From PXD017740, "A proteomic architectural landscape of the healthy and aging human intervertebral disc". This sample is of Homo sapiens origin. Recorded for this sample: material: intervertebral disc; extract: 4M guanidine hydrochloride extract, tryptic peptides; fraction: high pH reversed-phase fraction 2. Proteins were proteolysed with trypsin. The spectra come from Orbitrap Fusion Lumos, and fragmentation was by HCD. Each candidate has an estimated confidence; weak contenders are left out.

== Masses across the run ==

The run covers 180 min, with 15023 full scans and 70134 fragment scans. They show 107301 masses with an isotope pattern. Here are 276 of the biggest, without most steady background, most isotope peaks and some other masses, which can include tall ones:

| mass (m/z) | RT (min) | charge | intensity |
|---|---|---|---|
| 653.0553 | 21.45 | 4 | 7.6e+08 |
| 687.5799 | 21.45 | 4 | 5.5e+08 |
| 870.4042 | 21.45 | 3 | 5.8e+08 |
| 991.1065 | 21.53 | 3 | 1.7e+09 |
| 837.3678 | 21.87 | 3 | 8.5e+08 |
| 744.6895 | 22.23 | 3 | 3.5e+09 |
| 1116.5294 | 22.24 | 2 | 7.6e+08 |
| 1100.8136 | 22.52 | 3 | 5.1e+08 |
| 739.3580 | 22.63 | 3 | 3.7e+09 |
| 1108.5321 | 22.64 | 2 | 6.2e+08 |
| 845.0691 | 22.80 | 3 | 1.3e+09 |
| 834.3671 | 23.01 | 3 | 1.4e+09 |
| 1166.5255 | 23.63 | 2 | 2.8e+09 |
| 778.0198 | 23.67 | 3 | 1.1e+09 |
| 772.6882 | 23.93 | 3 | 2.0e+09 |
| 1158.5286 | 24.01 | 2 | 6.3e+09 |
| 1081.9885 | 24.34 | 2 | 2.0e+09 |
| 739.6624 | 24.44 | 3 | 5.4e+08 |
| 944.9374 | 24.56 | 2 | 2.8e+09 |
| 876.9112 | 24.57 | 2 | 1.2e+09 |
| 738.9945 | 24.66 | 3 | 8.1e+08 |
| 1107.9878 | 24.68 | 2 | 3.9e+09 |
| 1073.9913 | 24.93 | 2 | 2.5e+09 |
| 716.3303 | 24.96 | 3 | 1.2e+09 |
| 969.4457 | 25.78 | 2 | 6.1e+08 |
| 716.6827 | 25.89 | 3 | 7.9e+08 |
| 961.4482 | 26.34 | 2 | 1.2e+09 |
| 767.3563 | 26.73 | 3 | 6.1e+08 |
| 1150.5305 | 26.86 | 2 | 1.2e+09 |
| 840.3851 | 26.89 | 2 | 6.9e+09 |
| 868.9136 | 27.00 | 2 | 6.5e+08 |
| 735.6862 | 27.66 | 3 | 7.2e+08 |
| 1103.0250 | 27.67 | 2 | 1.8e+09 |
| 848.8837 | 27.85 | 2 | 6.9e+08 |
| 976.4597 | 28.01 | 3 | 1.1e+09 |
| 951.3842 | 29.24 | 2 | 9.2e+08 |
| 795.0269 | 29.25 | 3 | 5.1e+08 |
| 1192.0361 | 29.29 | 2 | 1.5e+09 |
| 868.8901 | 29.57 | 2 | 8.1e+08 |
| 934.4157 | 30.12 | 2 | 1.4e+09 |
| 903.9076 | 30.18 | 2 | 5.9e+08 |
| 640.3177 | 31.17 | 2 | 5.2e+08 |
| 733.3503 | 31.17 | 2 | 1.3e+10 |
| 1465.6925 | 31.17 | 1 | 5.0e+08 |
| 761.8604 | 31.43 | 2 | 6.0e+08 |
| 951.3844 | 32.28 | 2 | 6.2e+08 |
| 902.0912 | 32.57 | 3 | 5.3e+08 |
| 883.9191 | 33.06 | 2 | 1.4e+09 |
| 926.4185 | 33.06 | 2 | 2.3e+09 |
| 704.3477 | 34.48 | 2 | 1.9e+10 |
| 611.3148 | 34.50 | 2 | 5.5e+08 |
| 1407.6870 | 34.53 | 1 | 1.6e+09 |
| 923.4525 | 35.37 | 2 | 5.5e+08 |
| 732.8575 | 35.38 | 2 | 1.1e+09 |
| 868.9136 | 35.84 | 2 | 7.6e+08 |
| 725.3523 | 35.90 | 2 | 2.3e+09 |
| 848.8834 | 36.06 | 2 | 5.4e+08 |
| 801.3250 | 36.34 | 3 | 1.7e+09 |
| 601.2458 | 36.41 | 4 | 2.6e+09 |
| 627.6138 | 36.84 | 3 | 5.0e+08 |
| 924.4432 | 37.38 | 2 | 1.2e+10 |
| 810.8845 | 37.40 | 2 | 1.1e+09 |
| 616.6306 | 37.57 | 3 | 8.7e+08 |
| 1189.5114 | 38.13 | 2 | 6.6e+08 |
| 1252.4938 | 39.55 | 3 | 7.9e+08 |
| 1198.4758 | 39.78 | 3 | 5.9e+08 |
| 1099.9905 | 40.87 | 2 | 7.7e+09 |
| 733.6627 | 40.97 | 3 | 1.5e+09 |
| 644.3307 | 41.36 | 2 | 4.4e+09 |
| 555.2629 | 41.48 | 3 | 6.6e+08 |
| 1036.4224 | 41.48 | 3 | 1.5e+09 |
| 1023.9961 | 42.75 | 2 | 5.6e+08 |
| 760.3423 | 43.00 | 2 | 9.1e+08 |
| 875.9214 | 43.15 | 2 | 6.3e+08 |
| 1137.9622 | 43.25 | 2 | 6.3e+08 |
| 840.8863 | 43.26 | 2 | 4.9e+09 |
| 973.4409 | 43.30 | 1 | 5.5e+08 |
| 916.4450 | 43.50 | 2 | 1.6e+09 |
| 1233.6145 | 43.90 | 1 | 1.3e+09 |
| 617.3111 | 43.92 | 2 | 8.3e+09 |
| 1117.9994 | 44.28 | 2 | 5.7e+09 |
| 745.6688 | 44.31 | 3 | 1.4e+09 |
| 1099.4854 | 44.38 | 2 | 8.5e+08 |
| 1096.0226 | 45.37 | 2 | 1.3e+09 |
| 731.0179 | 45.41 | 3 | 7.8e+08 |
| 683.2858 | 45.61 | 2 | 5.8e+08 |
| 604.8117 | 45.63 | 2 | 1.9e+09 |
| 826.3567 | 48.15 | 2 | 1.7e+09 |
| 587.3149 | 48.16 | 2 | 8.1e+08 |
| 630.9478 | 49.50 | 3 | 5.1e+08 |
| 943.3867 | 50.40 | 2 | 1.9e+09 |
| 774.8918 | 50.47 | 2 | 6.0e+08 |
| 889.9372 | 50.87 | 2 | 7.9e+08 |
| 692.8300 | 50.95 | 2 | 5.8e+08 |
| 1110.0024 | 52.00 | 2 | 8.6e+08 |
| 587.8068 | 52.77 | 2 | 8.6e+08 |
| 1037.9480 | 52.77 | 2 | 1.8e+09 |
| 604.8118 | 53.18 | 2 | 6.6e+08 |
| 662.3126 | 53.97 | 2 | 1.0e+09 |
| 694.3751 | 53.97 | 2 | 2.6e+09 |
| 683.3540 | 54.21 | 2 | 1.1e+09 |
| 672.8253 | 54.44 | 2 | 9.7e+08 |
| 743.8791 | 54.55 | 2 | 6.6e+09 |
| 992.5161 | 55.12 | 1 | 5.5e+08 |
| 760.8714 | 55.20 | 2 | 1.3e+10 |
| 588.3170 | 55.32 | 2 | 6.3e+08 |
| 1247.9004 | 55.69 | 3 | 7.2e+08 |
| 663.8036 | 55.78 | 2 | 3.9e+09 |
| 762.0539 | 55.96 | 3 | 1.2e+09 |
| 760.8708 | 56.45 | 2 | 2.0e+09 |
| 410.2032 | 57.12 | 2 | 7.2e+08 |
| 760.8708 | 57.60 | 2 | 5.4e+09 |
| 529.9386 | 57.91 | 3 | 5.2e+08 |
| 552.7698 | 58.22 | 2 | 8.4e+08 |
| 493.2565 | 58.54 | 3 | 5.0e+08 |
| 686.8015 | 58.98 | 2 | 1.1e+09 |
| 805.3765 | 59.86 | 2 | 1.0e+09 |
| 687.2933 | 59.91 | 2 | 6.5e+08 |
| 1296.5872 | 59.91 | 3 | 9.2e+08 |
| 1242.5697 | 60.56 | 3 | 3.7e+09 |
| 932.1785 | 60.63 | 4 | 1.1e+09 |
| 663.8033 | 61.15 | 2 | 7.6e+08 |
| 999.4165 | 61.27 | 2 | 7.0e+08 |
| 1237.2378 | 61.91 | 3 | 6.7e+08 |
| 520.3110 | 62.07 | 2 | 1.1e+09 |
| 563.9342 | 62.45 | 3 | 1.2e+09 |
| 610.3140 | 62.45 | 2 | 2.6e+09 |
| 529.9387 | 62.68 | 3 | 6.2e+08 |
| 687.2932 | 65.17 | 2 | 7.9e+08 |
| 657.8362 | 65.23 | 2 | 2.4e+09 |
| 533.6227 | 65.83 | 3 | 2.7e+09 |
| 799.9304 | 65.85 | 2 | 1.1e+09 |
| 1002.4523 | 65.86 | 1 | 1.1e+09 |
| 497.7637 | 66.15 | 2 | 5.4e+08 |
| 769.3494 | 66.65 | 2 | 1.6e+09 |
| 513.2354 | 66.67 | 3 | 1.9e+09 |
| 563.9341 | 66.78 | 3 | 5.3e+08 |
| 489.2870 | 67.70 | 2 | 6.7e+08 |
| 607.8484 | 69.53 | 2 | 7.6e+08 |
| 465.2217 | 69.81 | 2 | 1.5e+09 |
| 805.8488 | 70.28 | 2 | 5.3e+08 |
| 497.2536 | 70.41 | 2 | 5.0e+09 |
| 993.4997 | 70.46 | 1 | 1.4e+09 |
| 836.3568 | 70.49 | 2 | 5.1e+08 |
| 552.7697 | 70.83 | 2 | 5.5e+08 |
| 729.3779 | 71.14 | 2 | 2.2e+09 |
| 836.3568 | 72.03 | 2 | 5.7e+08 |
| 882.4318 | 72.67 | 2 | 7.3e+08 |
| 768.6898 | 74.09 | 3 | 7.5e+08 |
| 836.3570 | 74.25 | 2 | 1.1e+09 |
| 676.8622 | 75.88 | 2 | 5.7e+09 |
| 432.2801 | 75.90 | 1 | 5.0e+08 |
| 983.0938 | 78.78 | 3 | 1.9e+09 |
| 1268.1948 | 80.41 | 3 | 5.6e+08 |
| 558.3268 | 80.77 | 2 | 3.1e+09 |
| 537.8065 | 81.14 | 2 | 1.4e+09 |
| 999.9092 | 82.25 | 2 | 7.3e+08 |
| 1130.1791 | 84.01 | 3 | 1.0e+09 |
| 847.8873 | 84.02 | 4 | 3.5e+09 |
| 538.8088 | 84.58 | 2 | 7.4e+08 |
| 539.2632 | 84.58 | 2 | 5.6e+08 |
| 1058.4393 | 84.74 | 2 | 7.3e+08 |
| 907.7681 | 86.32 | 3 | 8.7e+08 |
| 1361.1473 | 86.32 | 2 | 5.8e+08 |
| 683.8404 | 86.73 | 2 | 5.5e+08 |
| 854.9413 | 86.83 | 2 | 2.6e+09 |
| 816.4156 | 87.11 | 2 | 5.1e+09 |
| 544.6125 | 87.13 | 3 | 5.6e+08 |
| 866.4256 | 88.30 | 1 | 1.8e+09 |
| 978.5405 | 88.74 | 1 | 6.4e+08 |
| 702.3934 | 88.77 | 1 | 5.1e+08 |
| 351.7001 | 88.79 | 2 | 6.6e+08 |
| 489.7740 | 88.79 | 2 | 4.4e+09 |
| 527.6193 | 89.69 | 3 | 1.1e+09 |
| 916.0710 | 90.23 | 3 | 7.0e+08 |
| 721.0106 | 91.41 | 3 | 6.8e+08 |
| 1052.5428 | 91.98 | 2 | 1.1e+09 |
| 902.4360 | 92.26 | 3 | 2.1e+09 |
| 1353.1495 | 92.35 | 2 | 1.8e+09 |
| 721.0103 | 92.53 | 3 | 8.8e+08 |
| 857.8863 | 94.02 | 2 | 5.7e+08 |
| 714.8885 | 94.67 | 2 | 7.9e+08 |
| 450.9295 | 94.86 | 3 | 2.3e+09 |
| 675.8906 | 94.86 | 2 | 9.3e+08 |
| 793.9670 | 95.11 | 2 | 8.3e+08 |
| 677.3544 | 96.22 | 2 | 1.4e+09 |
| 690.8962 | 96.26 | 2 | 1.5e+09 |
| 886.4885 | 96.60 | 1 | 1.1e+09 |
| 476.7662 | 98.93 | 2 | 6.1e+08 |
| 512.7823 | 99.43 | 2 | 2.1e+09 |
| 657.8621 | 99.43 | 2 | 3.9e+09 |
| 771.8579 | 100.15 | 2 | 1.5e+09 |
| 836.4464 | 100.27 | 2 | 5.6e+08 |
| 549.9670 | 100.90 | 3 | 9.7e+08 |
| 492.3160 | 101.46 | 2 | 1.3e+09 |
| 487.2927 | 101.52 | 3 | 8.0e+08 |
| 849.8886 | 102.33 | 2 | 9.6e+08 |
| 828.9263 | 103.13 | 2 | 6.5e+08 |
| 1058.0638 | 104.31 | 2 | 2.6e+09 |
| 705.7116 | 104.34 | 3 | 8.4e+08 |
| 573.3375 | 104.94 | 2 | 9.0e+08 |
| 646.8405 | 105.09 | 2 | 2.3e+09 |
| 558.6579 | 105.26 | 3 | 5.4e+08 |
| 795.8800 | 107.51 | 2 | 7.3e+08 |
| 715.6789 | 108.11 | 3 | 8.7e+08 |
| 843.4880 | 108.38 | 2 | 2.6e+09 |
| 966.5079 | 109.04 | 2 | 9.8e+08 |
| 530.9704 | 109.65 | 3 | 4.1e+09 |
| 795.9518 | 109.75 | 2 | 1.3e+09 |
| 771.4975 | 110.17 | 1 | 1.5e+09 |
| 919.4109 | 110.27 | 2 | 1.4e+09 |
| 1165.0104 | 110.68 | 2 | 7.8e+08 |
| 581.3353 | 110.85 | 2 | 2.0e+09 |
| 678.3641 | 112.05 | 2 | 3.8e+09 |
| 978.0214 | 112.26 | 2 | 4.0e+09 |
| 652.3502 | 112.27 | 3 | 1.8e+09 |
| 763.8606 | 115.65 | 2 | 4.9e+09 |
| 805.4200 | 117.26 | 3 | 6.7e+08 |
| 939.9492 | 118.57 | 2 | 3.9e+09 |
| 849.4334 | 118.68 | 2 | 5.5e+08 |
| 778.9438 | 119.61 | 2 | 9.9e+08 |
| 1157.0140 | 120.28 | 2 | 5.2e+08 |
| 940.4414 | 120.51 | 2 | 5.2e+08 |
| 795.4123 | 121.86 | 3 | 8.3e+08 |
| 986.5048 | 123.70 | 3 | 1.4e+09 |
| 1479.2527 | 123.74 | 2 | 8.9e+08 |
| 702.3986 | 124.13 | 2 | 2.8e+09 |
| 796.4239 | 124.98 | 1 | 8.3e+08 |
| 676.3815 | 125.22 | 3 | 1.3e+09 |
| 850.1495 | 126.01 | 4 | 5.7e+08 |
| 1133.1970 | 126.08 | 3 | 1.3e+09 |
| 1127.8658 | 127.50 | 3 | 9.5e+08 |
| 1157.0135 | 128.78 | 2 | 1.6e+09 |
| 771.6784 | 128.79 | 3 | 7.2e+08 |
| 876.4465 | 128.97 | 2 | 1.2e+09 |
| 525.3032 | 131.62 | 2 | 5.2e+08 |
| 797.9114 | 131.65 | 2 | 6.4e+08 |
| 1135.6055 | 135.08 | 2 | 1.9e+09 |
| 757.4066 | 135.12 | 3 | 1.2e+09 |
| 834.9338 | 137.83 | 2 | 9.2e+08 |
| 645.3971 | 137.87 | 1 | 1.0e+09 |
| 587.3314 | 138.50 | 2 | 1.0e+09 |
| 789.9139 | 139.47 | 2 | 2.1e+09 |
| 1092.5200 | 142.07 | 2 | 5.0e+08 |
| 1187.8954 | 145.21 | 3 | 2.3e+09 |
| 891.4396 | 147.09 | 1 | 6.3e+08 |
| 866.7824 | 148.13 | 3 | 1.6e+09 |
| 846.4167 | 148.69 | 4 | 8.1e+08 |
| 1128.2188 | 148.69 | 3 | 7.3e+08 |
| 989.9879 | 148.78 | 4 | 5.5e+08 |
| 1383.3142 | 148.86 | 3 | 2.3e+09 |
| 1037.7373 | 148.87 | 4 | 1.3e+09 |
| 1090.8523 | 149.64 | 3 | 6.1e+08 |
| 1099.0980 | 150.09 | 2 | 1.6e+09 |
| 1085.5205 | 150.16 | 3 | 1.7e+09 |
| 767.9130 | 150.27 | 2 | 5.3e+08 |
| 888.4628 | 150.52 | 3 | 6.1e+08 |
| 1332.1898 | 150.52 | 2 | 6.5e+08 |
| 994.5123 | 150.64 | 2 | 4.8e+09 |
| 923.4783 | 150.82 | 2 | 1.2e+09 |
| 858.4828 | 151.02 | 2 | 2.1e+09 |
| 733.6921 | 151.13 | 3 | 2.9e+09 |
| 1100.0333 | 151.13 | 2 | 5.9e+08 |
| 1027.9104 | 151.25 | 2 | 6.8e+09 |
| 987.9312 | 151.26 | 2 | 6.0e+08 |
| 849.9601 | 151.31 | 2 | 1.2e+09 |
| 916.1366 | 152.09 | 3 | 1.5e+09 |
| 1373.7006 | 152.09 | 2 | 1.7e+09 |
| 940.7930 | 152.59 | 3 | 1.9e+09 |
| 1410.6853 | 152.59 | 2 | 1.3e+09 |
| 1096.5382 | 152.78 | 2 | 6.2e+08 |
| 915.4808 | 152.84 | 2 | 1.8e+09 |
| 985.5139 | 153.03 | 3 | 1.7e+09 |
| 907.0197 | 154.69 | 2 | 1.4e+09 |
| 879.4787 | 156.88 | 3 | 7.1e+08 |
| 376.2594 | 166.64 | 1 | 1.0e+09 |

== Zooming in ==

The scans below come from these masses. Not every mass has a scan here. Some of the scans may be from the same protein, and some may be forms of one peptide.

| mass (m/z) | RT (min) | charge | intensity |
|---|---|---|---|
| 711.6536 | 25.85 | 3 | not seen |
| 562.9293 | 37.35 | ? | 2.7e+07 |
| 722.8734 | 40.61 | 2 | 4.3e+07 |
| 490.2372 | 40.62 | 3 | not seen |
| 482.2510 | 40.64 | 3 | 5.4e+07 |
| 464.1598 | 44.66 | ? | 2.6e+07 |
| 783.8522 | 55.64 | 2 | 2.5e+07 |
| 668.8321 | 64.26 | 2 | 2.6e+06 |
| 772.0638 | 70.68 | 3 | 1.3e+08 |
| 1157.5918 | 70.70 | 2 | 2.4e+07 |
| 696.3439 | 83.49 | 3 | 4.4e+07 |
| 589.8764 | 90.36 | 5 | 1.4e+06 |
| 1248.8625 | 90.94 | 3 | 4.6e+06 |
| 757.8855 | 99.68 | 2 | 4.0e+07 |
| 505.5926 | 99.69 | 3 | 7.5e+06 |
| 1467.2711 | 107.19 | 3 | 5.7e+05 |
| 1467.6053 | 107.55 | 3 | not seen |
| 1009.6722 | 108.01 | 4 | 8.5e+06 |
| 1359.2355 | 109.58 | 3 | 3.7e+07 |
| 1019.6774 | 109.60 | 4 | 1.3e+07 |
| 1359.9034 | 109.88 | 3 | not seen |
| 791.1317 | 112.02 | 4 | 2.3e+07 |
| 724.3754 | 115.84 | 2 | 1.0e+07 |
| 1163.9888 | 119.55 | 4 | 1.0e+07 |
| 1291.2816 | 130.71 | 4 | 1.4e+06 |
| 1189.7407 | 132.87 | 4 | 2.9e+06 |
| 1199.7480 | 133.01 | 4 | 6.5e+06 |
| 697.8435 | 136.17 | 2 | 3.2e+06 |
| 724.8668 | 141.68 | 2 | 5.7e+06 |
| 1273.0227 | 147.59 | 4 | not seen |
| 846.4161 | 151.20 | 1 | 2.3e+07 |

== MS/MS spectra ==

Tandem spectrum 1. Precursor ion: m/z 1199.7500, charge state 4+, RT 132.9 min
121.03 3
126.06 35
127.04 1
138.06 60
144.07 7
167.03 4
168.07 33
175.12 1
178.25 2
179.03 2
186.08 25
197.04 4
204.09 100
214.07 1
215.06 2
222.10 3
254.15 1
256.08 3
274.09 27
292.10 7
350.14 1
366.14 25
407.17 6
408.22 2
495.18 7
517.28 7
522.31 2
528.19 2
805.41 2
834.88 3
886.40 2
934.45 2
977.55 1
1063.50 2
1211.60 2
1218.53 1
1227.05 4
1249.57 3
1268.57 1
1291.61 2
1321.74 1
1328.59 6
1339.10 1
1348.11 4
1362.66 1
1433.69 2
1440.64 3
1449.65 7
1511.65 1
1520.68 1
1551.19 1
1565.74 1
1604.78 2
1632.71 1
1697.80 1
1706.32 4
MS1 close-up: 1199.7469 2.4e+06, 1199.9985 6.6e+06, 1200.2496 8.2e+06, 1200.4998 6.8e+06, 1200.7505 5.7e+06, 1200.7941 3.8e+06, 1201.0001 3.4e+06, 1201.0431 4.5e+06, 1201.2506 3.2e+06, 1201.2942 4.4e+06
Identified fragments:
517.28 y4
805.41 y6 +C(+57.02)K
934.45 y7 +E
1063.50 y8 +E
1249.57 y9 +W
1362.66 y10 +L
1433.69 y11 +A
1227.05 y20^2
1632.71 b14
1218.53 b20^2
138.06 oxonium HexNAc fragment
144.07 oxonium HexNAc fragment
168.07 oxonium HexNAc-2H2O
186.08 oxonium HexNAc-H2O
204.09 oxonium HexNAc
274.09 oxonium NeuAc-H2O
292.10 oxonium NeuAc
366.14 oxonium HexHexNAc
528.19 oxonium Hex2HexNAc
1348.11 Y0^2
1449.65 Y1^2
1551.19 Y2^2
254.15 internal PGV
What it could be:
* ELPGVC(+57.02)NETMMALWEEC(+57.02)KPC(+57.02)LK carrying about 2101 Da of N-glycan of unsettled composition [strong, 90%]
Protein: Clusterin (CLU, P10909)

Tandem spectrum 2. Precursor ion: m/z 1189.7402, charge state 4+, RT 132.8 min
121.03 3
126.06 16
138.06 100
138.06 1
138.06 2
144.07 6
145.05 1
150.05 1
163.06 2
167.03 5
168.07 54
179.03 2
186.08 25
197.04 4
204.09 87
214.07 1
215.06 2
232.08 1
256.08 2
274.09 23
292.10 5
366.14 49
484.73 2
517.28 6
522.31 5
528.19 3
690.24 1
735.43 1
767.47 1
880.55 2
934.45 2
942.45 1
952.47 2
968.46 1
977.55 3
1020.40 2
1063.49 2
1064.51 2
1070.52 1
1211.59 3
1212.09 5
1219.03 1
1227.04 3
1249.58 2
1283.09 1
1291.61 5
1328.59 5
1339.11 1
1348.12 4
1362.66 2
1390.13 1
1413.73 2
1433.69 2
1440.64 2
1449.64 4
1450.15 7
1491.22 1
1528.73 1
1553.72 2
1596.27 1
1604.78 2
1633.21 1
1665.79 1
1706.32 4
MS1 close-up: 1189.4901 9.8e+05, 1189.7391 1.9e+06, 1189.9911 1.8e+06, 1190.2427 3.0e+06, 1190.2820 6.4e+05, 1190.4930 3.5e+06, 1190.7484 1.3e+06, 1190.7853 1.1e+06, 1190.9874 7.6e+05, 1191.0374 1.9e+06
Identified fragments: none made
What it could be: no confident match

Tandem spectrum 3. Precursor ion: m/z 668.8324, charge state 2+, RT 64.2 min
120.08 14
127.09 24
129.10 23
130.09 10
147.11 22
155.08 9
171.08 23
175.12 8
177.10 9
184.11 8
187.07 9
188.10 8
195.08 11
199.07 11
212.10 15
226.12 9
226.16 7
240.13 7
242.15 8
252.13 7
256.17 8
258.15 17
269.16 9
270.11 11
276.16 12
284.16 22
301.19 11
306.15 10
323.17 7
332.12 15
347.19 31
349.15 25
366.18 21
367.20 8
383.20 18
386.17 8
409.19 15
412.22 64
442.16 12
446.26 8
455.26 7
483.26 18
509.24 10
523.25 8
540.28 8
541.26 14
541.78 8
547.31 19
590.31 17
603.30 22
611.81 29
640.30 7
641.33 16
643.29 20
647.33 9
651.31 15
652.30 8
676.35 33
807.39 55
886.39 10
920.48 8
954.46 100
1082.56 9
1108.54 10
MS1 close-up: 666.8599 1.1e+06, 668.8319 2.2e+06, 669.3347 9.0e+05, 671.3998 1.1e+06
Identified fragments:
147.11 y1 +K
276.16 y2 +E
347.19 y3 +A
446.26 y4 +V
547.31 y5 +T
676.35 y6 +E
807.39 y7 +M
954.46 y8 +F
611.81 y10^2 +PK(+43.01)
212.10 b2 +NP
383.20 b3 +K(+43.01)
129.10 y1-H2O
130.09 y1-NH3
258.15 y2-H2O
1108.54 y9-NH3
603.30 y10-NH3^2
195.08 b2-NH3
366.18 b3-NH3
184.11 a2
269.16 internal PK(+43.01)
120.08 imm(F)
What it could be:
* NPK(+43.01)FMETVAEK [strong, 85%]
Protein: Clusterin (CLU, P10909)

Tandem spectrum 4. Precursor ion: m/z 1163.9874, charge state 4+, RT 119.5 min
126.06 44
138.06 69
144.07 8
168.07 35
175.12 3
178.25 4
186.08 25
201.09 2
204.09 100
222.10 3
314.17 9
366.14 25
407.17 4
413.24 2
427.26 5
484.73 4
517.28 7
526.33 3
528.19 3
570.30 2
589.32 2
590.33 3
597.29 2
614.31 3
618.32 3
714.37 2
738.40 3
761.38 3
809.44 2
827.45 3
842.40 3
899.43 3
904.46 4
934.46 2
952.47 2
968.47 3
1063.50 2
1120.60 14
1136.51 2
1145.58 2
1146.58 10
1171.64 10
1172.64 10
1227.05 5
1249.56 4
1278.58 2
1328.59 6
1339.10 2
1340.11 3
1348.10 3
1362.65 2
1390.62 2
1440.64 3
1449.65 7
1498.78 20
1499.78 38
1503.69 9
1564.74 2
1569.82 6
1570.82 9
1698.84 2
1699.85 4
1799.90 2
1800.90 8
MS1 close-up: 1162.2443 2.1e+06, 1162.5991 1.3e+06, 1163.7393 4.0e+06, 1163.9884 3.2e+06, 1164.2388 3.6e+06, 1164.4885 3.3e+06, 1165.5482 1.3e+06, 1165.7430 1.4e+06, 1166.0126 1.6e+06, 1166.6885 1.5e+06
Identified fragments:
517.28 y4
934.46 y7 +EC(+57.02)K
1063.50 y8 +E
1249.56 y9 +W
1362.65 y10 +L
1564.74 y12 +MA
1227.05 y20^2
138.06 oxonium HexNAc fragment
144.07 oxonium HexNAc fragment
168.07 oxonium HexNAc-2H2O
186.08 oxonium HexNAc-H2O
204.09 oxonium HexNAc
366.14 oxonium HexHexNAc
528.19 oxonium Hex2HexNAc
1348.10 Y0^2
1449.65 Y1^2
What it could be:
* ELPGVC(+57.02)NETMMALWEEC(+57.02)KPC(+57.02)LK with an N-glycan of about 1956 Da, composition not settled, taking the precursor as the M+2 isotope peak [strong, 90%]
Protein: Clusterin (CLU, P10909)

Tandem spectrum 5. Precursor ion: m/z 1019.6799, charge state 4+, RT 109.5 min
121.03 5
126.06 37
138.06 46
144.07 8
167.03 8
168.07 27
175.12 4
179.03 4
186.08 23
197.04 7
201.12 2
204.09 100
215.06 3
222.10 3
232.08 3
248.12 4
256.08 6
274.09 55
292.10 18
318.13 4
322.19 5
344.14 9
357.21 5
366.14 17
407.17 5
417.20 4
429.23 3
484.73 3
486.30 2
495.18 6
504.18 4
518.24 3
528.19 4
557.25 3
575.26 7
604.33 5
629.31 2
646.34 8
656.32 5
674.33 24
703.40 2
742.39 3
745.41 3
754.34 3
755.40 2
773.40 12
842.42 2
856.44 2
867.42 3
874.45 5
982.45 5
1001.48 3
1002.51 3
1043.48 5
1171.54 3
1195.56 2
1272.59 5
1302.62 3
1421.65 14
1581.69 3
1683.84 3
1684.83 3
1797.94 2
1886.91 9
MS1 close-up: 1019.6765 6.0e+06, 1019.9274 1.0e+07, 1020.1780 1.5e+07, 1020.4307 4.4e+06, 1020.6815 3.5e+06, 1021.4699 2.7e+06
Identified fragments:
175.12 y1 +R
742.39 y5
1043.48 y8 +GED
1171.54 y9 +Q
1272.59 y10 +T
138.06 oxonium HexNAc fragment
144.07 oxonium HexNAc fragment
168.07 oxonium HexNAc-2H2O
186.08 oxonium HexNAc-H2O
204.09 oxonium HexNAc
274.09 oxonium NeuAc-H2O
292.10 oxonium NeuAc
366.14 oxonium HexHexNAc
528.19 oxonium Hex2HexNAc
842.42 Y0^2
1683.84 Y0
1886.91 Y1
What it could be:
* LANLTQGEDQYYLR with an N-glycan of about 2392 Da, composition not settled [strong, 90%]
Protein: Clusterin (CLU, P10909)

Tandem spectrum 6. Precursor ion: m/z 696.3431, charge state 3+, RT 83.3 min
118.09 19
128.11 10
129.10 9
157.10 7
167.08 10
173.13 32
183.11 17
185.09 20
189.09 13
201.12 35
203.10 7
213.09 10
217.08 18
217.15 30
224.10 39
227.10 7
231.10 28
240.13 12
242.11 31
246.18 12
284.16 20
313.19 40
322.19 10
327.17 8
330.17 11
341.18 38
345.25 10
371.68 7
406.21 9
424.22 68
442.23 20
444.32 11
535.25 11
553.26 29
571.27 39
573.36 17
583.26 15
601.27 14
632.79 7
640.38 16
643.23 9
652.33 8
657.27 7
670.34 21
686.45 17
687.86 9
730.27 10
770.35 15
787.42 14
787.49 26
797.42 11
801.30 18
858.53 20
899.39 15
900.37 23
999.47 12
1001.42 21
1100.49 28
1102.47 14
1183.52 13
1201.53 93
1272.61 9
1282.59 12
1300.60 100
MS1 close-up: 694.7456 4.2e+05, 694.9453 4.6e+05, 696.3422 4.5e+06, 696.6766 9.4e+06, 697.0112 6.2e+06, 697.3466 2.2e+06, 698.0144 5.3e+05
Identified fragments:
118.09 y1 +V
217.15 y2 +V
787.42 y8
201.12 b2 +VT
797.42 b8
999.47 b10 +SD
1201.53 b12 +SD
601.27 b12^2
1300.60 b13 +V
183.11 b2-H2O
284.16 b3-H2O
1183.52 b12-H2O
1282.59 b13-H2O
173.13 a2
1272.61 a13
224.10 internal PSG-H2O
242.11 internal PSG
330.17 internal VTE
341.18 internal VPSG
442.23 internal PSGVT
571.27 internal PSGVTE
What it could be:
* VTTVASHTSDSDVPSGVTEVV [strong, 90%]
Protein: Clusterin (CLU, P10909)

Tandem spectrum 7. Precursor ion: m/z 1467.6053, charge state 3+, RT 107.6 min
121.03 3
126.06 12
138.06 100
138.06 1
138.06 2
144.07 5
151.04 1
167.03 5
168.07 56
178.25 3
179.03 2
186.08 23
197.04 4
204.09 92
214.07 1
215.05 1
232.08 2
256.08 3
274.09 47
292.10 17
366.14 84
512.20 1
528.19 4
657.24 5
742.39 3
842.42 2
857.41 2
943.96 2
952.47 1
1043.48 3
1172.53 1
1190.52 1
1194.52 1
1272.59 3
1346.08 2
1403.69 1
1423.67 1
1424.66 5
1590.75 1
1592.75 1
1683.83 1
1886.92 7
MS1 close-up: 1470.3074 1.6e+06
Identified fragments:
742.39 y5
857.41 y6 +D
1043.48 y8 +GE
1272.59 y10 +TQ
138.06 oxonium HexNAc fragment
144.07 oxonium HexNAc fragment
168.07 oxonium HexNAc-2H2O
186.08 oxonium HexNAc-H2O
204.09 oxonium HexNAc
274.09 oxonium NeuAc-H2O
292.10 oxonium NeuAc
366.14 oxonium HexHexNAc
512.20 oxonium HexHexNAcFuc
528.19 oxonium Hex2HexNAc
657.24 oxonium HexHexNAcNeuAc
842.42 Y0^2
943.96 Y1^2
1683.83 Y0
1886.92 Y1
What it could be:
* LAN(+2715.96)LTQGEDQYYLR with an M+1 precursor [strong, 90%]
Protein: Clusterin (CLU, P10909)

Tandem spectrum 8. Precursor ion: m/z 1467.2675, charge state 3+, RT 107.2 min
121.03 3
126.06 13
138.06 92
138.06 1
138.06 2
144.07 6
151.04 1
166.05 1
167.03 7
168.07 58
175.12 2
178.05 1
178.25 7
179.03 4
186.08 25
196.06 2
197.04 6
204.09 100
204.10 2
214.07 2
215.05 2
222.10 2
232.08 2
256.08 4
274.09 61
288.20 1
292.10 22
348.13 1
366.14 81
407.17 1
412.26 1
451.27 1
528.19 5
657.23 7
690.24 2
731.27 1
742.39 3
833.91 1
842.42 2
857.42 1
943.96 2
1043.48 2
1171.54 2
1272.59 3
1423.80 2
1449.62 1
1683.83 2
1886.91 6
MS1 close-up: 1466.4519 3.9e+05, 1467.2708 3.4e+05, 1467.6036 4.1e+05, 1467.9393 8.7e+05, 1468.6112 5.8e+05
Identified fragments:
175.12 y1 +R
288.20 y2 +L
451.27 y3 +Y
742.39 y5 +QY
857.42 y6 +D
1043.48 y8 +GE
1171.54 y9 +Q
1272.59 y10 +T
412.26 b4
138.06 oxonium HexNAc fragment
144.07 oxonium HexNAc fragment
168.07 oxonium HexNAc-2H2O
186.08 oxonium HexNAc-H2O
204.09 oxonium HexNAc
274.09 oxonium NeuAc-H2O
292.10 oxonium NeuAc
366.14 oxonium HexHexNAc
528.19 oxonium Hex2HexNAc
657.23 oxonium HexHexNAcNeuAc
842.42 Y0^2
943.96 Y1^2
1683.83 Y0
1886.91 Y1
What it could be:
* LANLTQGEDQYYLR, glycosylated (about 2716 Da of glycan, composition uncertain) [strong, 90%]
Protein: Clusterin (CLU, P10909)

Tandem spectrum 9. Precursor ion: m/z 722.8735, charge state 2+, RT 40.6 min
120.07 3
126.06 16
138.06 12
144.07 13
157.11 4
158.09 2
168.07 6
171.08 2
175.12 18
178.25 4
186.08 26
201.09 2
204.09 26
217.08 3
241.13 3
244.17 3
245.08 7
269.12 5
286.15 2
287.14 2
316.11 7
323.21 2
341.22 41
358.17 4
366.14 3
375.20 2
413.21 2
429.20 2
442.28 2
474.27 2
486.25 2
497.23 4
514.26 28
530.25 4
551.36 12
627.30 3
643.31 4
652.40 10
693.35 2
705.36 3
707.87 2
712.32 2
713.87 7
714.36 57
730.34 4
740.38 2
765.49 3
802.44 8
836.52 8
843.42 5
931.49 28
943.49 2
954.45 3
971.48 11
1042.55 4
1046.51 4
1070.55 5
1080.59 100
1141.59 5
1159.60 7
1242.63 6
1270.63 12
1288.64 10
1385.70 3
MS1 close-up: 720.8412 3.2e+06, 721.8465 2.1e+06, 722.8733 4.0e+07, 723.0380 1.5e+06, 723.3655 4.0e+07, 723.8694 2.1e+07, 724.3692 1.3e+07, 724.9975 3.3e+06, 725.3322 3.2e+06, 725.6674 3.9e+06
Identified fragments:
175.12 y1 +R
375.20 y3 +AE
474.27 y4 +V
802.44 y7 +SLQ
931.49 y8 +E
1046.51 y9 +D
1159.60 y10 +L
1288.64 y11 +E
286.15 b2 +RE
514.26 b4 +LD
643.31 b5 +E
730.34 b6 +S
843.42 b7 +L
971.48 b8 +Q
486.25 b8^2
1070.55 b9 +V
1141.59 b10 +A
1270.63 b11 +E
157.11 y1-H2O
158.09 y1-NH3
287.14 y2-NH3
358.17 y3-NH3
269.12 b2-NH3
497.23 b4-NH3
712.32 b6-H2O
413.21 b7-H2O^2
954.45 b8-NH3
627.30 b11-NH3^2
943.49 a8
1042.55 a9
1242.63 a11
713.87 precursor-H2O^2
714.36 precursor-NH3^2
201.09 internal AE
217.08 internal ES
245.08 internal DE
341.22 internal LQV
What it could be:
* RELDESLQVAER [very strong, 99%]
Protein: Clusterin (CLU, P10909)

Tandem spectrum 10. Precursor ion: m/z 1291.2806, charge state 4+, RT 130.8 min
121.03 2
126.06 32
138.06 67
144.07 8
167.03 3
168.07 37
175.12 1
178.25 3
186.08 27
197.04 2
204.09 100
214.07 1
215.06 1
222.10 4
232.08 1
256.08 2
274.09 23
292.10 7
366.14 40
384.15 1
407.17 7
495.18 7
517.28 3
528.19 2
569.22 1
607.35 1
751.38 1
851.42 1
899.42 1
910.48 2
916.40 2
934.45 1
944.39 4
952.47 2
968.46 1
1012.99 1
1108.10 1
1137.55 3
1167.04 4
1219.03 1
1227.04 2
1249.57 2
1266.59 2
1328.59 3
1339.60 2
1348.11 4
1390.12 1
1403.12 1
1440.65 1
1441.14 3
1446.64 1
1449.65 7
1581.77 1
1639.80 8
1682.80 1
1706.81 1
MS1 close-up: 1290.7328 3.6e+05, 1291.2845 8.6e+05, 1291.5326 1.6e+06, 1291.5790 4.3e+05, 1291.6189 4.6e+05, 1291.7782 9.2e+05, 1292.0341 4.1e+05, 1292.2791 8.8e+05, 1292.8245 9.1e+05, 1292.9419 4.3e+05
Identified fragments: none made
What it could be: no confident match

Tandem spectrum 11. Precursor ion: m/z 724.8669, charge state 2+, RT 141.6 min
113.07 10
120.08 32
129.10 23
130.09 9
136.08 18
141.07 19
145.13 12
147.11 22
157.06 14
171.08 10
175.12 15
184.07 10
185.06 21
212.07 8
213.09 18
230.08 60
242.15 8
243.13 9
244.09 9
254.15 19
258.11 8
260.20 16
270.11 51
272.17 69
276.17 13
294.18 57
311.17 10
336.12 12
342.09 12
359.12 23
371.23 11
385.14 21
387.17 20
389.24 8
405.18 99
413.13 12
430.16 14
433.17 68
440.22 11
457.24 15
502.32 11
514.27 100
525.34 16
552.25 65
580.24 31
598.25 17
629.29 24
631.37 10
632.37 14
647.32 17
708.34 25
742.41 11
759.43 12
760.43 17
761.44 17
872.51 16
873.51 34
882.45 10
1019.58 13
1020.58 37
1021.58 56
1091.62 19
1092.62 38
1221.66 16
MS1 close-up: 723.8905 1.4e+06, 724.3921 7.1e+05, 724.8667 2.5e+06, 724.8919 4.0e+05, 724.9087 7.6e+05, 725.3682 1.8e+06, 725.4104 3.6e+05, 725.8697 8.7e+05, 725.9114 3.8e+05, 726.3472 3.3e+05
Identified fragments:
147.11 y1 +K
260.20 y2 +L
389.24 y3 +E
502.32 y4 +L
631.37 y5 +E
759.43 y6 +Q
872.51 y7 +L
1019.58 y8 +F
230.08 b2 +NN(+0.98)
359.12 b3 +E
430.16 b4 +A
129.10 y1-H2O
130.09 y1-NH3
371.23 y3-H2O
212.07 b2-H2O
342.09 b3-NH3
413.13 b4-NH3
120.08 imm(F)
What it could be:
* NN(+0.98)EAFLQELELK [moderate, 80%]
* N(+0.98)NEAFLQELELK [very weak, 15%]
Protein: CCN family member 3 (CCN3, P48745)

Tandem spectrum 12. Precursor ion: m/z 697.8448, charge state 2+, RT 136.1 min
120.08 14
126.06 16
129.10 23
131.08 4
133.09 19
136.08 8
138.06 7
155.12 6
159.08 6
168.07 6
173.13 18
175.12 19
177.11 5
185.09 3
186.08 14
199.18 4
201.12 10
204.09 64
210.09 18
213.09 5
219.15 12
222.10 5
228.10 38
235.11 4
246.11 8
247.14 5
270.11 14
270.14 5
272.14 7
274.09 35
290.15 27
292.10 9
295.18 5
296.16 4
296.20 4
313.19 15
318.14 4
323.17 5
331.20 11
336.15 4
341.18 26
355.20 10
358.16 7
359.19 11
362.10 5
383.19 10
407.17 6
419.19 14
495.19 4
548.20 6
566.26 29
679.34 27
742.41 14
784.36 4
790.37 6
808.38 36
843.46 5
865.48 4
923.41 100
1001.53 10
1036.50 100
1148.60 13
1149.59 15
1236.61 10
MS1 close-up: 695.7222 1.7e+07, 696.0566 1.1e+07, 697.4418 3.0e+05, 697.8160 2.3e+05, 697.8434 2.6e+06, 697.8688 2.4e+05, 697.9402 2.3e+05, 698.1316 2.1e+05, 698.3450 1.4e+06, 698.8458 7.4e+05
Identified fragments:
175.12 y1 +R
290.15 y2 +D
419.19 y3 +Q(+0.98)
566.26 y4 +F
679.34 y5 +L
808.38 y6 +E
923.41 y7 +D
1036.50 y8 +I
1149.59 y9 +I
1236.61 y10 +S
159.08 b2 +AS
246.11 b3 +S
359.19 b4 +I
272.14 y2-H2O
790.37 y6-H2O
228.10 b3-H2O
341.18 b4-H2O
131.08 a2
331.20 a4
173.13 internal SI-CO
201.12 internal SI
358.16 internal IDE
120.08 imm(F)
What it could be:
* ASSIIDELFQ(+0.98)DR [very strong, 99%]
Protein: Clusterin (CLU, P10909)

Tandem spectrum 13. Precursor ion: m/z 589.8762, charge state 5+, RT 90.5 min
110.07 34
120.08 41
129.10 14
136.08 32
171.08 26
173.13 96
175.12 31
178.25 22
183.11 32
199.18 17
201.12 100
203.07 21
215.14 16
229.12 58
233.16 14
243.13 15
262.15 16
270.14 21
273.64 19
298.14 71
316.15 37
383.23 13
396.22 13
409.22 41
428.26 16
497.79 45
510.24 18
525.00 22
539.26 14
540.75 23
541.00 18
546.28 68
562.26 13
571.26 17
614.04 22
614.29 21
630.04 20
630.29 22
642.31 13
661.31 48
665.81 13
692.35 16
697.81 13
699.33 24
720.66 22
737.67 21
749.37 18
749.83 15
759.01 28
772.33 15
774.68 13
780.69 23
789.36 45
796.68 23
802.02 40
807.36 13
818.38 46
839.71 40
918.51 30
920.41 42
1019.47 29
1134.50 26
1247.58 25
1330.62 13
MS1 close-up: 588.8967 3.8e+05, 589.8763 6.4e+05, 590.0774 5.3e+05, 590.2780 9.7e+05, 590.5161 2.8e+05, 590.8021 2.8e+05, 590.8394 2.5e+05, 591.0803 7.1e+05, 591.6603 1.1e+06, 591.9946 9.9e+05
Identified fragments:
175.12 y1 +R
262.15 y2 +S
409.22 y3 +F
546.28 y4 +H
273.64 y4^2
661.31 y5 +D
789.36 y6 +Q
920.41 y7 +M
1019.47 y8 +V
510.24 y8^2
1134.50 y9 +D
1247.58 y10 +L
697.81 y11^2 +M(+15.99)
630.29 y15^3
720.66 y17^3 +DR
759.01 y18^3 +N(+0.98)
802.02 y19^3 +E
839.71 y20^3 +L
229.12 b2 +ID
316.15 b3 +S
772.33 y6-NH3
1330.62 y11-CH4SO
665.81 y11-CH4SO^2
298.14 b3-H2O
699.33 b12-NH3^2
201.12 a2
203.07 internal DS
215.14 internal LE-CO
243.13 internal LE
110.07 imm(H)
120.08 imm(F)
What it could be:
* IDSLLEN(+0.98)DRQQTHM(+15.99)LDVMQDHFSR [weak, 50%]
* IDSLLENDRQQ(+0.98)THM(+15.99)LDVMQDHFSR [very weak, 20%]
* IDSLLENDRQ(+0.98)QTHM(+15.99)LDVMQDHFSR [very weak, 20%]
* IDSLLENDR(+0.98)QQTHM(+15.99)LDVMQDHFSR [very weak, 5%]
Protein: Clusterin (CLU, P10909)

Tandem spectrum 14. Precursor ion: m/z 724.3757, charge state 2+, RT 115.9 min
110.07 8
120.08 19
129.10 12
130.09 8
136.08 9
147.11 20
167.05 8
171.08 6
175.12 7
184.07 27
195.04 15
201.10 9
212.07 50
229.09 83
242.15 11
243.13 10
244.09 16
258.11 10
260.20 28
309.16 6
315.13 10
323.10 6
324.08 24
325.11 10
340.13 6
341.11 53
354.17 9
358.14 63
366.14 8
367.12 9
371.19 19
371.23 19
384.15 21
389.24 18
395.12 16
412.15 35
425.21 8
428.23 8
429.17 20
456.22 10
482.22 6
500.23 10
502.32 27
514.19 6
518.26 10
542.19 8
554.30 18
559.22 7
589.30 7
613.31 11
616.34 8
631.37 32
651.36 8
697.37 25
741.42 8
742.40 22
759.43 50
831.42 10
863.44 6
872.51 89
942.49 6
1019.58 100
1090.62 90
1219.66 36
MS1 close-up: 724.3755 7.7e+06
Identified fragments:
147.11 y1 +K
260.20 y2 +L
389.24 y3 +E
502.32 y4 +L
631.37 y5 +E
759.43 y6 +Q
872.51 y7 +L
1019.58 y8 +F
1090.62 y9 +A
1219.66 y10 +E
229.09 b2 +NN
358.14 b3 +E
429.17 b4 +A
129.10 y1-H2O
130.09 y1-NH3
371.23 y3-H2O
742.40 y6-NH3
212.07 b2-NH3
340.13 b3-H2O
341.11 b3-NH3
412.15 b4-NH3
559.22 b5-NH3
201.10 a2
242.15 internal LQ
243.13 internal EL
244.09 internal NE
258.11 internal QE
315.13 internal NEA
371.19 internal LQE
500.23 internal QELE
518.26 internal FLQE
120.08 imm(F)
What it could be:
* NNEAFLQELELK [very strong, 99%]
Protein: CCN family member 3 (CCN3, P48745)

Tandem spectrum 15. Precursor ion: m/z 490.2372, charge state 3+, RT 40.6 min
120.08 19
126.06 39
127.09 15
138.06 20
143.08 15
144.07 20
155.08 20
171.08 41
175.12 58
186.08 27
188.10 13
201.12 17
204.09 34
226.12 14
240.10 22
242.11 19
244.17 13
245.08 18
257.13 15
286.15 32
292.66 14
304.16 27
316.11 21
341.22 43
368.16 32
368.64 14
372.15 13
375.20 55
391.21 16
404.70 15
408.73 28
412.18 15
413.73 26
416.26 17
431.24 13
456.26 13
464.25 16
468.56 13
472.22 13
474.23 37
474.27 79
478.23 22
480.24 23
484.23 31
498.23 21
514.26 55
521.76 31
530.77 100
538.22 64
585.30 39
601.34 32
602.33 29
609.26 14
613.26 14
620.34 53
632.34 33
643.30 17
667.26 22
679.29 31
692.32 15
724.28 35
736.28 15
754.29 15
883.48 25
Relative to scan 9, this peptide measures about 23.96 Da heavier. The peaks in common include that scan's b2, b4, y1, y3 and y4. Moved by the same mass: that scan's b5 to 667.26, b6 to 754.29.
Identified fragments:
175.12 y1 +R
304.16 y2 +E
375.20 y3 +A
188.10 y3^2
474.27 y4 +V
602.33 y5 +Q
478.23 y8^2 +E(+23.96)SL
286.15 b2 +RE
514.26 b4 +LD
667.26 b5 +E(+23.96)
754.29 b6 +S
456.26 y4-H2O
585.30 y5-NH3
292.66 y5-H2O^2
736.28 b6-H2O
368.64 b6-H2O^2
484.23 precursor-H2O^3
341.22 internal LQV
What it could be:
* RELDESLQVAER with an aluminium ion in place of three protons (+23.958 Da); the site is not settled [strong, 90%]
Protein: Clusterin (CLU, P10909)

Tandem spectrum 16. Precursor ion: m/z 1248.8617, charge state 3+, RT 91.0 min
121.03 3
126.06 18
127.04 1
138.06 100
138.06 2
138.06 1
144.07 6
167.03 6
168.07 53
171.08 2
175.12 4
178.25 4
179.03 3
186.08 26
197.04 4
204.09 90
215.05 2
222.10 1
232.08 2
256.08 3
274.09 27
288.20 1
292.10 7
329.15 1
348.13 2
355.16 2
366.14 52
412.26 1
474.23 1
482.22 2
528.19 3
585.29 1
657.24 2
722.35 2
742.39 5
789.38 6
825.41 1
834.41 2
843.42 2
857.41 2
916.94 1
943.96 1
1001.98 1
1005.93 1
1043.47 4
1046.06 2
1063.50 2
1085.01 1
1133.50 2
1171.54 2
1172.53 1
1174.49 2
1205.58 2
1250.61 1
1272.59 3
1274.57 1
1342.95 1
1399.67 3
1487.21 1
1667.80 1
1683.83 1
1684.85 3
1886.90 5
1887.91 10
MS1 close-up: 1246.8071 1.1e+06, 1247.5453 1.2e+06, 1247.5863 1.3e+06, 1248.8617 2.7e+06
Identified fragments:
175.12 y1 +R
288.20 y2 +L
742.39 y5 +QYY
857.41 y6 +D
1043.47 y8 +GE
1171.54 y9 +Q
1272.59 y10 +T
412.26 b4
138.06 oxonium HexNAc fragment
144.07 oxonium HexNAc fragment
168.07 oxonium HexNAc-2H2O
186.08 oxonium HexNAc-H2O
204.09 oxonium HexNAc
366.14 oxonium HexHexNAc
528.19 oxonium Hex2HexNAc
943.96 Y1^2
1683.83 Y0
1886.90 Y1
1887.91 Y1 isotope
What it could be:
* LANLTQGEDQYYLR with an N-glycan of about 2061 Da, composition not settled [strong, 90%]
Protein: Clusterin (CLU, P10909)

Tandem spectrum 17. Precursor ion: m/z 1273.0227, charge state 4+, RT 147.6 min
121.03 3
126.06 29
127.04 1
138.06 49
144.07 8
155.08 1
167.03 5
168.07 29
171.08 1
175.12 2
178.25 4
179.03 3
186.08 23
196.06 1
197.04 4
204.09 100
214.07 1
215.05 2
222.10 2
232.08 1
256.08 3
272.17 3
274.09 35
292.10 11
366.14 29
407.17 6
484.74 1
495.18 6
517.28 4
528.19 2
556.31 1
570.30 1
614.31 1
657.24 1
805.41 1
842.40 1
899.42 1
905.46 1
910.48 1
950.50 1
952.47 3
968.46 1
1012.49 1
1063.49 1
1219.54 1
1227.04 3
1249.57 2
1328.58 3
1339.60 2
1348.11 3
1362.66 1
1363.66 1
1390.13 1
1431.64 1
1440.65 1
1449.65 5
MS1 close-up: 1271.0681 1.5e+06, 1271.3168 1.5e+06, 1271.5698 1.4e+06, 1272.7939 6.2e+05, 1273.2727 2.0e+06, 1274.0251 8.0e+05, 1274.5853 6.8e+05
Identified fragments:
517.28 y4
805.41 y6 +C(+57.02)K
1063.49 y8 +EE
1249.57 y9 +W
1362.66 y10 +L
1227.04 y20^2
138.06 oxonium HexNAc fragment
144.07 oxonium HexNAc fragment
168.07 oxonium HexNAc-2H2O
186.08 oxonium HexNAc-H2O
204.09 oxonium HexNAc
366.14 oxonium HexHexNAc
528.19 oxonium Hex2HexNAc
1348.11 Y0^2
1449.65 Y1^2
155.08 internal PG
1363.66 y10 isotope
What it could be:
* ELPGVC(+57.02)NETMMALWEEC(+57.02)KPC(+57.02)LK, glycosylated (about 2394 Da of glycan, composition uncertain) [strong, 90%]
Protein: Clusterin (CLU, P10909)

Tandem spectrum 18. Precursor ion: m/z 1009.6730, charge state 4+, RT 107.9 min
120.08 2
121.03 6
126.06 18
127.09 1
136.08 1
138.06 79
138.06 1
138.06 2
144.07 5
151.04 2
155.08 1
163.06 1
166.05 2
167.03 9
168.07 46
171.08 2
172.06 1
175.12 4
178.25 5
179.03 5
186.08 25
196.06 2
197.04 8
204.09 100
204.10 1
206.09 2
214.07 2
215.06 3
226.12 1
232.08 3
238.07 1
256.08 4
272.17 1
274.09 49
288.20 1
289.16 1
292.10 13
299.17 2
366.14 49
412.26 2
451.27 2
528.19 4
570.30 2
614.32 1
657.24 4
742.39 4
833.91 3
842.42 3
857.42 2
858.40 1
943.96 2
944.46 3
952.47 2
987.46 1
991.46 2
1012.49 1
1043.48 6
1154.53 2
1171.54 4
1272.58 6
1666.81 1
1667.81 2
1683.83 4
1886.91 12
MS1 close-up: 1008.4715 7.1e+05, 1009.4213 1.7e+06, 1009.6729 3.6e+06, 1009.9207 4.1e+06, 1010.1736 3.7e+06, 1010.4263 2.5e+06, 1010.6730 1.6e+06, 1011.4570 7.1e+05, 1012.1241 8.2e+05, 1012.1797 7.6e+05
Identified fragments:
175.12 y1 +R
288.20 y2 +L
451.27 y3 +Y
742.39 y5 +QY
857.42 y6 +D
1043.48 y8 +GE
1171.54 y9 +Q
1272.58 y10 +T
299.17 b3 +LAN
412.26 b4 +L
138.06 oxonium HexNAc fragment
144.07 oxonium HexNAc fragment
168.07 oxonium HexNAc-2H2O
186.08 oxonium HexNAc-H2O
204.09 oxonium HexNAc
274.09 oxonium NeuAc-H2O
292.10 oxonium NeuAc
366.14 oxonium HexHexNAc
528.19 oxonium Hex2HexNAc
657.24 oxonium HexHexNAcNeuAc
842.42 Y0^2
943.96 Y1^2
1683.83 Y0
1886.91 Y1
136.08 imm(Y)
944.46 Y1^2 isotope
What it could be:
* LANLTQGEDQYYLR with an N-glycan of about 2352 Da, composition not settled [strong, 90%]
Protein: Clusterin (CLU, P10909)

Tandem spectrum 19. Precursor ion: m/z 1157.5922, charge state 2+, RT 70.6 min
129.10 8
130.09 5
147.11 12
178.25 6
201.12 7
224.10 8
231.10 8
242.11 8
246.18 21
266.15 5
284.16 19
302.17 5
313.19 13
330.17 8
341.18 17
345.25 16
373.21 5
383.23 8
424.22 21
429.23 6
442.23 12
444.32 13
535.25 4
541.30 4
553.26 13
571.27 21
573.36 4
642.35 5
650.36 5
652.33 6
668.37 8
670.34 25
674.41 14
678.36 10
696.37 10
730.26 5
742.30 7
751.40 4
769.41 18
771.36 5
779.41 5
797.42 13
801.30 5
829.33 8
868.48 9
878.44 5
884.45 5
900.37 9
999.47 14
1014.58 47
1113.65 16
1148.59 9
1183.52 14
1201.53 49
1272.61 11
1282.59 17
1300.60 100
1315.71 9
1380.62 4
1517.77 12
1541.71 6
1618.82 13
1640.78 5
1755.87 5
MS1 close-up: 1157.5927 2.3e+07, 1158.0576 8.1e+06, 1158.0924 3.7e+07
Relative to scan 6, the neutral mass is about 227.16 Da heavier. Shared peaks include that scan's b2, b8, b10, b12 and b13. Shifted by that mass: that scan's y1 to 345.25 (y3 here), y2 to 444.32 (y4 here), y8 to 1014.58 (y10 here).
Identified fragments:
147.11 y1 +K
246.18 y2 +V
345.25 y3 +V
444.32 y4 +V
573.36 y5 +E
674.41 y6 +T
1014.58 y10
1113.65 y11 +V
1315.71 y13 +SD
1517.77 y15 +SD
1618.82 y16 +T
1755.87 y17 +H
878.44 y17^2
201.12 b2 +VT
302.17 b3 +T
696.37 b7
797.42 b8 +T
884.45 b9 +S
999.47 b10 +D
1201.53 b12 +SD
1300.60 b13 +V
1541.71 b16 +PSG
771.36 b16^2
1640.78 b17 +V
129.10 y1-H2O
130.09 y1-NH3
284.16 b3-H2O
383.23 b4-H2O
541.30 b6-H2O
678.36 b7-H2O
779.41 b8-H2O
1183.52 b12-H2O
1282.59 b13-H2O
668.37 a7
1272.61 a13
1148.59 precursor-H2O^2
224.10 internal PSG-H2O
231.10 internal TE
242.11 internal PSG
330.17 internal VTE
341.18 internal VPSG
373.21 internal TTVA
429.23 internal VTEV
442.23 internal PSGVT
571.27 internal PSGVTE
What it could be:
* VTTVASHTSDSDVPSGVTEVVVK [very strong, 99%]
Protein: Clusterin (CLU, P10909)

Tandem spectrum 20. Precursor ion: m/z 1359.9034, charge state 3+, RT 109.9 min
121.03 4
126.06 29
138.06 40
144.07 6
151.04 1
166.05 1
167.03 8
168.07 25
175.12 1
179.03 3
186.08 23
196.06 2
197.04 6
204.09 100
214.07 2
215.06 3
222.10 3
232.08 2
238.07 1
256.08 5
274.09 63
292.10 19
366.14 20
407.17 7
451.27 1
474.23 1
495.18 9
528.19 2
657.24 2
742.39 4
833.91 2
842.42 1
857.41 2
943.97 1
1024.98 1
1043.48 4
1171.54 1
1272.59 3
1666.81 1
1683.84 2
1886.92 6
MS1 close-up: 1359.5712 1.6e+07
Identified fragments:
175.12 y1 +R
451.27 y3 +YL
742.39 y5 +QY
857.41 y6 +D
1043.48 y8 +GE
1171.54 y9 +Q
1272.59 y10 +T
138.06 oxonium HexNAc fragment
144.07 oxonium HexNAc fragment
168.07 oxonium HexNAc-2H2O
186.08 oxonium HexNAc-H2O
204.09 oxonium HexNAc
366.14 oxonium HexHexNAc
528.19 oxonium Hex2HexNAc
842.42 Y0^2
943.97 Y1^2
1683.84 Y0
1886.92 Y1
What it could be:
* LANLTQGEDQYYLR, glycosylated (about 2394 Da of glycan, composition uncertain) [strong, 90%]
Protein: Clusterin (CLU, P10909)

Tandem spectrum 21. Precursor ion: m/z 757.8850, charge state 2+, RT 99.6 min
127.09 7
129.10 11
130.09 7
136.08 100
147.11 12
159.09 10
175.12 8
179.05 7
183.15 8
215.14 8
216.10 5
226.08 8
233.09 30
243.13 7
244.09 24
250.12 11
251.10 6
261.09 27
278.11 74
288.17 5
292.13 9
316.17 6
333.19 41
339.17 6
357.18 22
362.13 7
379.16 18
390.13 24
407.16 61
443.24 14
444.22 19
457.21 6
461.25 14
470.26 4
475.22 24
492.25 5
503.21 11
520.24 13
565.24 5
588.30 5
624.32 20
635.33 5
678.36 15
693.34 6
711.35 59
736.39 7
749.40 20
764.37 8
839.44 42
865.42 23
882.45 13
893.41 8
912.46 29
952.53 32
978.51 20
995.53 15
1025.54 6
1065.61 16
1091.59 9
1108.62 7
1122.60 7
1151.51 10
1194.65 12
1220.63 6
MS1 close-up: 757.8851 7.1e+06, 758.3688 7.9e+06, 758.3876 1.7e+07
Identified fragments:
147.11 y1 +K
333.19 y2 +W
461.25 y3 +Q
624.32 y4 +Y
711.35 y5 +S
882.45 y6 +K(+43.01)
995.53 y7 +L
1108.62 y8 +L
278.11 b2 +YN
407.16 b3 +E
520.24 b4 +L
129.10 y1-H2O
130.09 y1-NH3
316.17 y2-NH3
443.24 y3-H2O
444.22 y3-NH3
693.34 y5-H2O
865.42 y6-NH3
978.51 y7-NH3
1091.59 y8-NH3
1220.63 y9-NH3
261.09 b2-NH3
390.13 b3-NH3
503.21 b4-NH3
250.12 a2
379.16 a3
492.25 a4
215.14 internal EL-CO
216.10 internal NE-CO
226.08 internal NE-H2O
233.09 internal SY-H2O
243.13 internal EL
244.09 internal NE
251.10 internal SY
292.13 internal YQ
339.17 internal NEL-H2O
357.18 internal NEL
470.26 internal NELL
565.24 internal SYQW
136.08 imm(Y)
159.09 imm(W)
What it could be:
* YNELLK(+43.01)SYQWK [strong, 90%]
Protein: Clusterin (CLU, P10909)

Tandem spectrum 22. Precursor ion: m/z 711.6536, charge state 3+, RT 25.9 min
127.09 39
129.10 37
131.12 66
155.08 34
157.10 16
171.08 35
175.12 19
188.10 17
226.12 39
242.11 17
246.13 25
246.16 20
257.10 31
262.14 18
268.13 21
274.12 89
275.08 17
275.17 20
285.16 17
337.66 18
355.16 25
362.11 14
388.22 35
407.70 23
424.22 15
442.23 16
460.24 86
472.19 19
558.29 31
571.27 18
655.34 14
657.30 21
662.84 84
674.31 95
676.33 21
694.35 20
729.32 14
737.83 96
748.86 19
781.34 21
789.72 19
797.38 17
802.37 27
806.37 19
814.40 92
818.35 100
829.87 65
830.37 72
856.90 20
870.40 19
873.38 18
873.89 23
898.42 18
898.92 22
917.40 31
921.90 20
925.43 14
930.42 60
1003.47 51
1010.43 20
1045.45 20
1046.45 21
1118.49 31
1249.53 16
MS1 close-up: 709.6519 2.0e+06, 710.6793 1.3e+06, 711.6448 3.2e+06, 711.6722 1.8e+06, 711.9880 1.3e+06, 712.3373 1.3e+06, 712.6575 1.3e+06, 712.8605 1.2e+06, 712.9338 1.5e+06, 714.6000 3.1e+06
Identified fragments:
262.14 y2 +DK
460.24 y4 +PT
814.40 y7 +PEQ
407.70 y7^2
729.32 y12^2
856.90 y14^2 +VR
930.42 y15^2 +M(+15.99)
1010.43 y16^2 +C(+57.02)
274.12 b2 +LC(+57.02)
676.33 b5 +M(+15.99)VR
129.10 y1-H2O
442.23 y4-H2O
571.27 y5-NH3
925.43 y8-H2O
898.42 y15-CH4SO^2
921.90 y15-NH3^2
246.13 a2
355.16 internal QEP
898.92 y15-CH4SO^2 isotope
What it could be:
* LC(+57.02)M(+15.99)VRPC(+57.02)EQEPEQPTDK [strong, 90%]
Protein: CCN family member 3 (CCN3, P48745)

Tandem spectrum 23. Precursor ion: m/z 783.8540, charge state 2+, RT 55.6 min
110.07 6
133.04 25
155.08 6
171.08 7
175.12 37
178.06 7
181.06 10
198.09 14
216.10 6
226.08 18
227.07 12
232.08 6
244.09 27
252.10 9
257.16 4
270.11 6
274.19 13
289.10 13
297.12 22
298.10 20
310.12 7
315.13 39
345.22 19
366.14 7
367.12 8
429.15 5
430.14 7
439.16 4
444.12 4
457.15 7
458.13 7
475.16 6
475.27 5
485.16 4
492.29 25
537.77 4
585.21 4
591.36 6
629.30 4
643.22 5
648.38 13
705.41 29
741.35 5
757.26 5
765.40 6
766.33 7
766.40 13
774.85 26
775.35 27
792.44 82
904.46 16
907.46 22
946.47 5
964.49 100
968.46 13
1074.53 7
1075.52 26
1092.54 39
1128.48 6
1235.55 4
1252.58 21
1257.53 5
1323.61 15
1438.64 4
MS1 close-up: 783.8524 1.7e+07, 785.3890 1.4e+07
Identified fragments:
175.12 y1 +R
274.19 y2 +V
345.22 y3 +A
492.29 y4 +F
591.36 y5 +V
648.38 y6 +G
705.41 y7 +G
792.44 y8 +S
907.46 y9 +D
964.49 y10 +G
1092.54 y11 +Q
1252.58 y12 +C(+57.02)
1323.61 y13 +A
1438.64 y14 +D
244.09 b2 +QD
315.13 b3 +A
475.16 b4 +C(+57.02)
257.16 y2-NH3
475.27 y4-NH3
946.47 y10-H2O
1074.53 y11-H2O
1075.52 y11-NH3
537.77 y11-H2O^2
1235.55 y12-NH3
226.08 b2-H2O
227.07 b2-NH3
297.12 b3-H2O
298.10 b3-NH3
457.15 b4-H2O
458.13 b4-NH3
585.21 b5-H2O
643.22 b6-NH3
757.26 b7-H2O
216.10 a2
774.85 precursor-H2O^2
232.08 internal AC(+57.02)
289.10 internal C(+57.02)Q
133.04 imm(C(cam))
775.35 precursor-H2O^2 isotope
What it could be:
* QDAC(+57.02)QGDSGGVFAVR [very strong, 99%]
Protein: Complement C1r subcomponent (C1R, P00736)

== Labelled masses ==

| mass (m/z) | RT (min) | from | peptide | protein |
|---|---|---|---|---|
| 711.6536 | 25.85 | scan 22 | LC(+57.02)M(+15.99)VRPC(+57.02)EQEPEQPTDK | CCN3 |
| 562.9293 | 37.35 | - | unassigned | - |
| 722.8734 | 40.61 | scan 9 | RELDESLQVAER | CLU |
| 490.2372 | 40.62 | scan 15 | RELDESLQVAER with an aluminium ion in place of three protons (+23.958 Da) (unlocalised) | CLU |
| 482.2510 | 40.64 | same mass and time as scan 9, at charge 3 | RELDESLQVAER | CLU |
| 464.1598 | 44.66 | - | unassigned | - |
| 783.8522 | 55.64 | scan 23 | QDAC(+57.02)QGDSGGVFAVR | C1R |
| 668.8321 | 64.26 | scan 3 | NPK(+43.01)FMETVAEK | CLU |
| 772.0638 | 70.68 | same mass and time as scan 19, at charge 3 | VTTVASHTSDSDVPSGVTEVVVK | CLU |
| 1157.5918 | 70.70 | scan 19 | VTTVASHTSDSDVPSGVTEVVVK | CLU |
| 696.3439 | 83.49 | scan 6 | VTTVASHTSDSDVPSGVTEVV | CLU |
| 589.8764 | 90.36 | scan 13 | IDSLLEN(+0.98)DRQQTHM(+15.99)LDVMQDHFSR (site uncertain) | CLU |
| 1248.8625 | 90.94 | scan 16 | LANLTQGEDQYYLR carrying about 2061 Da of N-glycan of unsettled composition | CLU |
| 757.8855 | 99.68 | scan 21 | YNELLK(+43.01)SYQWK | CLU |
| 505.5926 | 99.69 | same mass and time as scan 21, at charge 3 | YNELLK(+43.01)SYQWK | CLU |
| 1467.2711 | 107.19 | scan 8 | LANLTQGEDQYYLR carrying about 2716 Da of N-glycan of unsettled composition | CLU |
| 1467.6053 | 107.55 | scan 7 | LAN(+2715.96)LTQGEDQYYLR with an M+1 precursor | CLU |
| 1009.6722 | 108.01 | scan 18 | LANLTQGEDQYYLR plus an N-glycan near 2352 Da; its composition is open | CLU |
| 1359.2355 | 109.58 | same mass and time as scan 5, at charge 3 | LANLTQGEDQYYLR carrying about 2392 Da of N-glycan of unsettled composition | CLU |
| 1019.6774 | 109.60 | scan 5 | LANLTQGEDQYYLR with an N-glycan of about 2392 Da, composition not settled | CLU |
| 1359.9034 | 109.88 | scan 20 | LANLTQGEDQYYLR carrying about 2394 Da of N-glycan of unsettled composition | CLU |
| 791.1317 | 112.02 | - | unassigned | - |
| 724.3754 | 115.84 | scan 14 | NNEAFLQELELK | CCN3 |
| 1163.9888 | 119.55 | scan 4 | ELPGVC(+57.02)NETMMALWEEC(+57.02)KPC(+57.02)LK with an N-glycan of about 1956 Da, composition not settled, taking the precursor as the M+2 isotope peak | CLU |
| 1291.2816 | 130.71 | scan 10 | unassigned | - |
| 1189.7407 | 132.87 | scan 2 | unassigned | - |
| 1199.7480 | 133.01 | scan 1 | ELPGVC(+57.02)NETMMALWEEC(+57.02)KPC(+57.02)LK with an N-glycan of about 2101 Da, composition not settled | CLU |
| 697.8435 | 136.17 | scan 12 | ASSIIDELFQ(+0.98)DR | CLU |
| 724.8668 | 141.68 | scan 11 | NN(+0.98)EAFLQELELK (site uncertain) | CCN3 |
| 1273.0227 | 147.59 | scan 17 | ELPGVC(+57.02)NETMMALWEEC(+57.02)KPC(+57.02)LK with an N-glycan of about 2394 Da, composition not settled | CLU |
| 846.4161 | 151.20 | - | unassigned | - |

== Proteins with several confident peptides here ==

- Scans 1, 3, 4, 5, 6, 7, 8, 9, 12, 13, 15, 16, 17, 18, 19, 20 and 21: 9 peptides of Clusterin (CLU, P10909). These scans cover residues 97-118, 159-194, 325-336, 341-351, 372-408 and 427-437 of its 449 residues.
- Scans 11, 14 and 22: 2 peptides of CCN family member 3 (CCN3, P48745). These scans cover residues 243-259 and 340-351 of its 357 residues.